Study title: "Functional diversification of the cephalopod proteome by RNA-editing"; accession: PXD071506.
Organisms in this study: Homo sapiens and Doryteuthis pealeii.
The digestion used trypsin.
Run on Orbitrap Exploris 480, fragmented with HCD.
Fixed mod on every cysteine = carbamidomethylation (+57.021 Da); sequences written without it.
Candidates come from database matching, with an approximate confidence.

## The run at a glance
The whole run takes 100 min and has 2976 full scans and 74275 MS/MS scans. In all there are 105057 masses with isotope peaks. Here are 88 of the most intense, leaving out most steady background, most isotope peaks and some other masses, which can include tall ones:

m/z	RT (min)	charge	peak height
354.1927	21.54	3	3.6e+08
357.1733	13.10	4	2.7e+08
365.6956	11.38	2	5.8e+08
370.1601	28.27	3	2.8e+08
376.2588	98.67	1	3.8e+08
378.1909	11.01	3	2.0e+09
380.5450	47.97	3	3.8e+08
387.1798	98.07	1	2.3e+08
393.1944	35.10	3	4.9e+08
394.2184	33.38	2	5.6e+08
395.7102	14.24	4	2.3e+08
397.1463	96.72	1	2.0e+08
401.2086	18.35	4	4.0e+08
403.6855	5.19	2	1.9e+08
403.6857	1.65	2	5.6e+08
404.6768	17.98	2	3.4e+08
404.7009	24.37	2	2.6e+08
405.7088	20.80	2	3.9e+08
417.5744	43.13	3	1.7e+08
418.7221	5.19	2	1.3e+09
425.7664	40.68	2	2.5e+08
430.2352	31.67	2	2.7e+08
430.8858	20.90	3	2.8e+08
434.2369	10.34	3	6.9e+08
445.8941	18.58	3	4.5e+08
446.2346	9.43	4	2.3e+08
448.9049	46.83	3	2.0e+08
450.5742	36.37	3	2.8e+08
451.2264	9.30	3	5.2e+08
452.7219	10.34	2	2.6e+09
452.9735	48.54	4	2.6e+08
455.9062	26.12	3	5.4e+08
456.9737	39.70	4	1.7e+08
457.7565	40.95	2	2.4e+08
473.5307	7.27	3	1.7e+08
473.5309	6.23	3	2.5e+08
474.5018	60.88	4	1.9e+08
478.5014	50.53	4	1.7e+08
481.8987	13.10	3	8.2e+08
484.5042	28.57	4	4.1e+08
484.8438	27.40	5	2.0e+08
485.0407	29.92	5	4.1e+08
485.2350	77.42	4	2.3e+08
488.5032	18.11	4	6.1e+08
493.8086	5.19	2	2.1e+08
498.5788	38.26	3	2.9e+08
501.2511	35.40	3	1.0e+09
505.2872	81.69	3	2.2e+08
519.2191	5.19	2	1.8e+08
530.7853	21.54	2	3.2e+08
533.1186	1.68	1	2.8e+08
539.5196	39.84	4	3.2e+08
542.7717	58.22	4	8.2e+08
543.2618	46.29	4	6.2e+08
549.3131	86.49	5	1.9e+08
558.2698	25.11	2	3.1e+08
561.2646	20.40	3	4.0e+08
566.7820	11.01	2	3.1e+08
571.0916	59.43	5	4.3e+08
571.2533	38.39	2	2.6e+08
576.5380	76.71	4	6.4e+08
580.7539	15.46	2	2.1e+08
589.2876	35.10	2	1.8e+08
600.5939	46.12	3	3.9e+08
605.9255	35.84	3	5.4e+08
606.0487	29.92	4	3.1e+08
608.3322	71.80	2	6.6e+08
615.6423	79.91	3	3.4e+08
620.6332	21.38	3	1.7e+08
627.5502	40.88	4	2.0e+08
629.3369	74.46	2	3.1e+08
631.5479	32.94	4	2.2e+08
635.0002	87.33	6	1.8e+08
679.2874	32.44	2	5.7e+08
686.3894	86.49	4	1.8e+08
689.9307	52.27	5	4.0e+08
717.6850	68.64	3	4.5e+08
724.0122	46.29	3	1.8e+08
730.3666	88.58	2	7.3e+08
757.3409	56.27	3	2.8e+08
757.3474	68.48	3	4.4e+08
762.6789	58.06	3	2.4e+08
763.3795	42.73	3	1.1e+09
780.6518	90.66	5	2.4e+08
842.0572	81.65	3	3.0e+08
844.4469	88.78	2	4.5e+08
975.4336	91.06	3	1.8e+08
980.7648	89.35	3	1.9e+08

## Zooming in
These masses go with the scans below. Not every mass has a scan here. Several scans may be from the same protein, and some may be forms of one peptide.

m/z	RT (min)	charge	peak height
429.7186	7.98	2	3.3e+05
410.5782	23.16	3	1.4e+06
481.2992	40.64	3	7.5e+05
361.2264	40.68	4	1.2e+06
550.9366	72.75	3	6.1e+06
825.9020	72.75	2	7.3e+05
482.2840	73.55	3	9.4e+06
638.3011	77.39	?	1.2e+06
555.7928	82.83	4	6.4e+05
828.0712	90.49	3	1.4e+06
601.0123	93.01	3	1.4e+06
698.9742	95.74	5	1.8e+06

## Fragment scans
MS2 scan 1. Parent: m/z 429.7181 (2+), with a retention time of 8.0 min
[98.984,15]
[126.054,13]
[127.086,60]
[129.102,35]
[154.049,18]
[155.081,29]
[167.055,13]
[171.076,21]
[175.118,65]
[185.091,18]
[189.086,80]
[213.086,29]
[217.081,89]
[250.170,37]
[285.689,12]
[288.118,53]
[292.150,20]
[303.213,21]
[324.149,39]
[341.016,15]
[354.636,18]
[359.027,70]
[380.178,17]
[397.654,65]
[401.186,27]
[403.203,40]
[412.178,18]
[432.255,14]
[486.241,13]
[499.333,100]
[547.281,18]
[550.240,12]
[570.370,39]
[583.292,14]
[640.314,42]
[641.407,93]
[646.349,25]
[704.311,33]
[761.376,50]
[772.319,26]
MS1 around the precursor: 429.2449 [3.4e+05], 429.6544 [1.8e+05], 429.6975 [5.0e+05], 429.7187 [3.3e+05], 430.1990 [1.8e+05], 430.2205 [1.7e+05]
Peptide candidates:
1. PDVDEKR - secure, 99%
Peak assignments: 175.118 y1 | 303.213 y2 | 432.255 y3 | 547.281 y4 | 646.349 y5 | 761.376 y6 | 213.086 b2 | 185.091 a2

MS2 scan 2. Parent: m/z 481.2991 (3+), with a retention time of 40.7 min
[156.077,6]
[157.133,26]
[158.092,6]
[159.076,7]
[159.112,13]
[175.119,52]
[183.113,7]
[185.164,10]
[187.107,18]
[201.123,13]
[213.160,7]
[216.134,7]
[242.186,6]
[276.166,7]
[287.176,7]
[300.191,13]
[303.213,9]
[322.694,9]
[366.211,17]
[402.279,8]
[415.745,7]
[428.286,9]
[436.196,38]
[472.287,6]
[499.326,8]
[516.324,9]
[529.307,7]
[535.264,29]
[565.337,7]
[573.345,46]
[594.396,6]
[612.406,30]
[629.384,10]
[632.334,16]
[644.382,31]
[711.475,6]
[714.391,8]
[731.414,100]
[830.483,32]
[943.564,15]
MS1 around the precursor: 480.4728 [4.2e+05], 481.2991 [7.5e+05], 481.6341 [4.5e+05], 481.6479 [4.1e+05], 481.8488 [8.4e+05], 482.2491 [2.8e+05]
Peptide candidates:
1. ALKSVLVSAGNVKR - secure, 99%
Peak assignments: 175.119 y1 | 303.213 y2 | 402.279 y3 | 516.324 y4 | 573.345 y5 | 287.176 y5(2+) | 644.382 y6 | 322.694 y6(2+) | 731.414 y7 | 366.211 y7(2+) | 830.483 y8 | 415.745 y8(2+) | 943.564 y9 | 472.287 y9(2+) | 565.337 y11(2+) | 629.384 y12(2+) | 499.326 b5 | 612.406 b6 | 711.475 b7 | 158.092 y1-17 | 714.391 y7-17 | 594.396 b6-18 | 157.133 a2 | 159.076 internal-SA | 159.112 internal-SV-28 | 185.164 internal-VL-28 | 187.107 internal-SV | 213.160 internal-VL | 216.134 internal-KS | 242.186 internal-LK | 300.191 internal-SVL | 428.286 internal-LKSV

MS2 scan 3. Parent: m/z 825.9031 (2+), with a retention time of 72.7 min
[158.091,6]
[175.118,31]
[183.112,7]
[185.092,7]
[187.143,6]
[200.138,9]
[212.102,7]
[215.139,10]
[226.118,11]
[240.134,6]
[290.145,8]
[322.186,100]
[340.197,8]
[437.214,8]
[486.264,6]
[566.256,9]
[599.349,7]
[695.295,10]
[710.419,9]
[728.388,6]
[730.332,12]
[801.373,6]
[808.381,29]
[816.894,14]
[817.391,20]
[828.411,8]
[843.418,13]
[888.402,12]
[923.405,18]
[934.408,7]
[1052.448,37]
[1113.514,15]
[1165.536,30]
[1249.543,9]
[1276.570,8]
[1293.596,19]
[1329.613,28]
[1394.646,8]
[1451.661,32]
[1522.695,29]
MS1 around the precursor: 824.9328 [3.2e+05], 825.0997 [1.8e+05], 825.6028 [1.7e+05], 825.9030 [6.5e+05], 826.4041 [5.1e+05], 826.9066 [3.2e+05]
Peptide candidates:
1. KAGTQIEN[Deamidated]IEEDFR - secure, 99%
Peak assignments: 175.118 y1 | 322.186 y2 | 437.214 y3 | 566.256 y4 | 695.295 y5 | 808.381 y6 | 923.405 y7 | 1052.448 y8 | 1165.536 y9 | 1293.596 y10 | 1394.646 y11 | 1451.661 y12 | 1522.695 y13 | 200.138 b2 | 486.264 b5 | 599.349 b6 | 728.388 b7 | 843.418 b8 | 1329.613 b12 | 158.091 y1-17 | 1276.570 y10-17 | 183.112 b2-17 | 240.134 b3-17 | 340.197 b4-18 | 730.332 b13-17(2+) | 816.894 p-18(2+) | 817.391 p-17(2+)

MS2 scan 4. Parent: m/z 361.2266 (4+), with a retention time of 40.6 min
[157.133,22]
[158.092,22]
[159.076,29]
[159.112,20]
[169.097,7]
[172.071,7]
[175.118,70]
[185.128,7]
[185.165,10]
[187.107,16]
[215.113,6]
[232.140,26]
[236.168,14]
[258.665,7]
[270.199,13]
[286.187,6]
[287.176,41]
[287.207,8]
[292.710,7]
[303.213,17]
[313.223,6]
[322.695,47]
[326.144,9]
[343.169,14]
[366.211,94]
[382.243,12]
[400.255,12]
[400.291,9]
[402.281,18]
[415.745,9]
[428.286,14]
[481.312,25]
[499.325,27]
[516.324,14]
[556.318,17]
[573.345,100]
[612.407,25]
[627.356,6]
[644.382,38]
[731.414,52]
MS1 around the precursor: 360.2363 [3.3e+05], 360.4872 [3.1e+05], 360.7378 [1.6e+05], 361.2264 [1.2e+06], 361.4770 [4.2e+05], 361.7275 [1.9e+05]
Same neutral mass as scan 2, at another charge and at about the same time. Shared peaks include that scan's y4, y5, y5(2+), y6, y6(2+), y7, y7(2+) and y8(2+).
Peptide candidates:
1. ALKSVLVSAGNVKR - secure, 99%
Peak assignments: 175.118 y1 | 303.213 y2 | 402.281 y3 | 516.324 y4 | 258.665 y4(2+) | 573.345 y5 | 287.176 y5(2+) | 644.382 y6 | 322.695 y6(2+) | 731.414 y7 | 366.211 y7(2+) | 415.745 y8(2+) | 185.128 b2 | 313.223 b3 | 400.255 b4 | 499.325 b5 | 612.407 b6 | 158.092 y1-17 | 286.187 y2-17 | 556.318 y5-17 | 627.356 y6-17 | 382.243 b4-18 | 481.312 b5-18 | 157.133 a2 | 159.076 internal-SA | 159.112 internal-SV-28 | 169.097 internal-SV-18 | 172.071 internal-GN | 187.107 internal-SV | 428.286 internal-LKSV

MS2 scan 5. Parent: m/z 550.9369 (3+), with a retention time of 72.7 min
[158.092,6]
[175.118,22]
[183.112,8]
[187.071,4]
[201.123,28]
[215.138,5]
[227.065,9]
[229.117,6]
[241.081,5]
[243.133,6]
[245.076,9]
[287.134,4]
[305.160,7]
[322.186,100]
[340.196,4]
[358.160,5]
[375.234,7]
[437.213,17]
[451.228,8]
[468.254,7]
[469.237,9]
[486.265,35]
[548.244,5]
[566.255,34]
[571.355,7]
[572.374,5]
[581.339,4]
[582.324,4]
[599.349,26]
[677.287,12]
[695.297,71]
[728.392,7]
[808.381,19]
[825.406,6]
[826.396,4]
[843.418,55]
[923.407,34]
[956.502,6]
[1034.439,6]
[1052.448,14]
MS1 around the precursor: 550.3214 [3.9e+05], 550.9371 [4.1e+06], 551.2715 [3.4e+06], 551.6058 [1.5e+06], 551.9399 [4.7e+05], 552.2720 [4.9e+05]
The same neutral mass as scan 3, at another charge and at about the same time. Shared peaks include that scan's y1, y2, y3, y4, y5, y6, y7 and y8.
Peptide candidates:
1. KAGTQIEN[Deamidated]IEEDFR - secure, 99%
Peak assignments: 175.118 y1 | 322.186 y2 | 437.213 y3 | 566.255 y4 | 695.297 y5 | 808.381 y6 | 923.407 y7 | 1052.448 y8 | 486.265 b5 | 599.349 b6 | 728.392 b7 | 843.418 b8 | 956.502 b9 | 158.092 y1-17 | 305.160 y2-17 | 548.244 y4-18 | 677.287 y5-18 | 1034.439 y8-18 | 183.112 b2-17 | 340.196 b4-18 | 468.254 b5-18 | 469.237 b5-17 | 581.339 b6-18 | 582.324 b6-17 | 825.406 b8-18 | 826.396 b8-17 | 571.355 a6 | 201.123 internal-N[Deamidated]I-28 | 215.138 internal-IE-28 | 227.065 internal-EN[Deamidated]-18 | 229.117 internal-N[Deamidated]I | 243.133 internal-IE | 245.076 internal-EN[Deamidated] | 287.134 internal-GTQ | 358.160 internal-IEN[Deamidated]

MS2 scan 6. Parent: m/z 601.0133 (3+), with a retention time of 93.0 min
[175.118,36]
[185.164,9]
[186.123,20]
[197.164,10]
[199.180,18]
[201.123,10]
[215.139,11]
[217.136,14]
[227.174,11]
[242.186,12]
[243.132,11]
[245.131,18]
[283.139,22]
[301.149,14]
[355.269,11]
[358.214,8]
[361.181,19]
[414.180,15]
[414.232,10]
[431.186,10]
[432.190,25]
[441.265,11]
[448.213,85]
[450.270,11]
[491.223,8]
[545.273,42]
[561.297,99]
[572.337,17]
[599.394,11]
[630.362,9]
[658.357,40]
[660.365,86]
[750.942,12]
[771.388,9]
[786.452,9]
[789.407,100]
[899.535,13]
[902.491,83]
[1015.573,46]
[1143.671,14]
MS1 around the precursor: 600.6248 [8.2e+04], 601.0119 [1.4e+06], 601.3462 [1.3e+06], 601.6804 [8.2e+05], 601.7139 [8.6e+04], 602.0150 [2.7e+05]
Peptide candidates:
1. NGLKLM[Oxidation]LLLEVISGER - secure, 99%
Peak assignments: 175.118 y1 | 361.181 y3 | 448.213 y4 | 561.297 y5 | 660.365 y6 | 789.407 y7 | 902.491 y8 | 1015.573 y9 | 786.452 b7 | 899.535 b8 | 450.270 b8(2+) | 431.186 y4-17 | 441.265 b8-18(2+) | 199.180 internal-LL-28 | 201.123 internal-IS | 215.139 internal-LE-28 | 227.174 internal-LL | 242.186 internal-LK | 243.132 internal-LE | 355.269 internal-LKL

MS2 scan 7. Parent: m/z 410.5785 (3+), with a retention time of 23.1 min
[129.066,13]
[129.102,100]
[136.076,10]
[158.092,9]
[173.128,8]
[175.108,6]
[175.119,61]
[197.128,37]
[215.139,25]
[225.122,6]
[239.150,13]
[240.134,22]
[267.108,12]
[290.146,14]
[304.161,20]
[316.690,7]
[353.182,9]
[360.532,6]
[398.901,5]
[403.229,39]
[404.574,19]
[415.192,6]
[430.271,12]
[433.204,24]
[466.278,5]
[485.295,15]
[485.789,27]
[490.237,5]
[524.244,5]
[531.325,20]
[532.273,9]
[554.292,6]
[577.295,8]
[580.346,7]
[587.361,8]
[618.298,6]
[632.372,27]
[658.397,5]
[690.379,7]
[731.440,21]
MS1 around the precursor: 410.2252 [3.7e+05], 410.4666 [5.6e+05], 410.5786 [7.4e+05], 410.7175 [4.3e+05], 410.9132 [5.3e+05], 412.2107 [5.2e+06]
Peptide candidates:
1. EIQKVTKLDR - secure, 99%
Peak assignments: 175.119 y1 | 290.146 y2 | 403.229 y3 | 531.325 y4 | 632.372 y5 | 316.690 y5(2+) | 731.440 y6 | 430.271 y7(2+) | 158.092 y1-17 | 485.295 y8-18(2+) | 485.789 y8-17(2+) | 225.122 b2-18 | 353.182 b3-18 | 580.346 b5-18 | 215.139 a2 | 404.574 p-18(3+)

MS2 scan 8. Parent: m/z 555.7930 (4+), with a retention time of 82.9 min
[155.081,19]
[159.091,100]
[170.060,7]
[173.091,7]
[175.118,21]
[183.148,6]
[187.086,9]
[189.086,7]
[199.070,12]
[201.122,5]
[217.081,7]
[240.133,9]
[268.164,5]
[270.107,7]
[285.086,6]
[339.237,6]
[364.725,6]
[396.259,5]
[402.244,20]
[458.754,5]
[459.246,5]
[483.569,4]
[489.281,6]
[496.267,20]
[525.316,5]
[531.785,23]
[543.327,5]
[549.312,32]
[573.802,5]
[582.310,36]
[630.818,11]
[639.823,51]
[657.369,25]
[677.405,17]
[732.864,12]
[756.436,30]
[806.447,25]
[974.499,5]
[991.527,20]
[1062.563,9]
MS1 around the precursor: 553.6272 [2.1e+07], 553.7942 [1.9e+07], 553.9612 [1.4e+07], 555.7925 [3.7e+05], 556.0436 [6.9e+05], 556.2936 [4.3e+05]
Peptide candidates:
1. GPIKFNVWDTAGQEKFGGLR - secure, 99%
Peak assignments: 175.118 y1 | 402.244 y4 | 549.312 y5 | 677.405 y6 | 806.447 y7 | 991.527 y9 | 496.267 y9(2+) | 1062.563 y10 | 531.785 y10(2+) | 582.310 y11(2+) | 639.823 y12(2+) | 732.864 y13(2+) | 155.081 b2 | 268.164 b3 | 396.259 b4 | 543.327 b5 | 657.369 b6 | 756.436 b7 | 458.754 y8-18(2+) | 459.246 y8-17(2+) | 974.499 y9-17 | 573.802 y11-17(2+) | 630.818 y12-18(2+) | 525.316 b5-18 | 173.091 internal-TA | 189.086 internal-DT-28 | 199.070 internal-DT-18 | 217.081 internal-DT | 339.237 internal-PIK | 489.281 internal-KFNV | 159.091 W immonium

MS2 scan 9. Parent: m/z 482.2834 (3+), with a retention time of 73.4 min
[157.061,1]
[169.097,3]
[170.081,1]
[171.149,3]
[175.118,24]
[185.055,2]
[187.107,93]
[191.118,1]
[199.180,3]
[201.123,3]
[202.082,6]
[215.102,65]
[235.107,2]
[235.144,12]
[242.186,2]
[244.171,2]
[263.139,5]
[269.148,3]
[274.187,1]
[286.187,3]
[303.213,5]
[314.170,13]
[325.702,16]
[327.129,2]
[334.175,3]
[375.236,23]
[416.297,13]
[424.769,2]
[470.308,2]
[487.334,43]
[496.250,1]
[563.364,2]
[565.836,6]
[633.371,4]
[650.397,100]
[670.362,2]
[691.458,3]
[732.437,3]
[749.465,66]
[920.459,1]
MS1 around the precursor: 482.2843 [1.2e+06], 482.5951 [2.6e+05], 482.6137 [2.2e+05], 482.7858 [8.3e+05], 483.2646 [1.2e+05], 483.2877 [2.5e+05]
Peptide candidates:
1. SNLPDNLKKLFR - probable, 90%
Peak assignments: 175.118 y1 | 563.364 y4 | 691.458 y5 | 565.836 y9(2+) | 202.082 b2 | 185.055 b2-17

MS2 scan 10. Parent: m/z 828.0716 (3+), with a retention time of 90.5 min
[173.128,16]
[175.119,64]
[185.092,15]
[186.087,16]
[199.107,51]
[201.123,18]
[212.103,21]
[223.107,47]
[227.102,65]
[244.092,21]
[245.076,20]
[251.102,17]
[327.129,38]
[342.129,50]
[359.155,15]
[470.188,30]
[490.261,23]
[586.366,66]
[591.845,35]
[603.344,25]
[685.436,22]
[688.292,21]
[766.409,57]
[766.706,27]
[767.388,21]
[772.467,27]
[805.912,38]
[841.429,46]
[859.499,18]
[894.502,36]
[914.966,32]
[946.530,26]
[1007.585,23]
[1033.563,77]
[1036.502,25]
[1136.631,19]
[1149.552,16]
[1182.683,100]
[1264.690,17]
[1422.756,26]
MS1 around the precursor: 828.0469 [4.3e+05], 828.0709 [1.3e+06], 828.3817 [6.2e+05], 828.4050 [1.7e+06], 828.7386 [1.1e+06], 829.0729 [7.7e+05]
Peptide candidates:
1. [Acetyl]-AAPEDQFAGMSAQELKYLTVDR - secure, 99%
Peak assignments: 175.119 y1 | 490.261 y4 | 603.344 y5 | 766.409 y6 | 894.502 y7 | 1007.585 y8 | 1136.631 y9 | 1264.690 y10 | 1422.756 y12 | 805.912 y14(2+) | 841.429 y15(2+) | 914.966 y16(2+) | 1036.502 y18(2+) | 1149.552 y20(2+) | 766.706 y20(3+) | 185.092 b2 | 342.129 internal-PED | 470.188 internal-PEDQ | 688.292 internal-PEDQFA

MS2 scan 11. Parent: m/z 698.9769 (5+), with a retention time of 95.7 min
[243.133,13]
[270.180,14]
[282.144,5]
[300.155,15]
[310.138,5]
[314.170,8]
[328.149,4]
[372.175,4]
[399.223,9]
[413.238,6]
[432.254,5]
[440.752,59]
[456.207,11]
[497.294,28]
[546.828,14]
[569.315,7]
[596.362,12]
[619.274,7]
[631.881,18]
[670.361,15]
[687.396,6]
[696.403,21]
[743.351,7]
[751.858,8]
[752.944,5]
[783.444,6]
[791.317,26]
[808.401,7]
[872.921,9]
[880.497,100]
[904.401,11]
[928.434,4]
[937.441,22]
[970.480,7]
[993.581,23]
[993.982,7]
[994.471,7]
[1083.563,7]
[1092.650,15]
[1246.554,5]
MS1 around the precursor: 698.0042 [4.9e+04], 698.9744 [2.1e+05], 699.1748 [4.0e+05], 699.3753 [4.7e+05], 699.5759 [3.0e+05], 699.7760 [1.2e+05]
Peptide candidates:
1. TSMSSKIIGINGDFFANMVVDAVLAIKYTDIR via the M+1 peak - outside chance, 25%
2. TSMSSKIIGIN[Deamidated]GDFFANMVVDAVLAIKYTDIR - outside chance, 15%
Peak assignments under the best match: 1092.650 y9 | 546.828 y9(2+) | 596.362 y10(2+) | 631.881 y11(2+)

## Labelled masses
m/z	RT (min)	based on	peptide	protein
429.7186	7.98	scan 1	PDVDEKR	DYNC1H1
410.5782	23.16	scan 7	EIQKVTKLDR	DYNC1H1
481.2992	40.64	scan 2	ALKSVLVSAGNVKR	DYNC1H1
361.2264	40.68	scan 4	ALKSVLVSAGNVKR	DYNC1H1
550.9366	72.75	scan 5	KAGTQIEN[Deamidated]IEEDFR	ACTN2 (or a close relative)
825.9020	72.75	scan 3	KAGTQIEN[Deamidated]IEEDFR	ACTN2 (or a close relative)
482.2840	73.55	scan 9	SNLPDNLKKLFR	DYNC1H1
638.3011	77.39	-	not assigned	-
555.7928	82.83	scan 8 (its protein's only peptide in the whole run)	GPIKFNVWDTAGQEKFGGLR	RAN (rests on one peptide)
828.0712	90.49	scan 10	[Acetyl]-AAPEDQFAGMSAQELKYLTVDR	Non-muscle myosin II heavy chain (Q8SWQ7)
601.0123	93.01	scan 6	NGLKLM[Oxidation]LLLEVISGER	ACTN2 (or a close relative)
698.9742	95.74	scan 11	TSMSSKIIGINGDFFANMVVDAVLAIKYTDIR via the M+1 peak (only a guess)	TCP1, if the peptide is right

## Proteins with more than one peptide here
- Scans 1, 2, 4, 7 and 9: 4 peptides of Cytoplasmic dynein 1 heavy chain 1 (DYNC1H1, Q14204, Homo sapiens). These scans cover residues 255-264, 2026-2037, 2092-2105 and 3722-3728 of its 4646 residues.
- Scans 3, 5 and 6: 2 peptides of Alpha-actinin-2 (ACTN2, P35609, Homo sapiens). These scans cover residues 54-83 of its 894 residues. Each could also come from a close relative.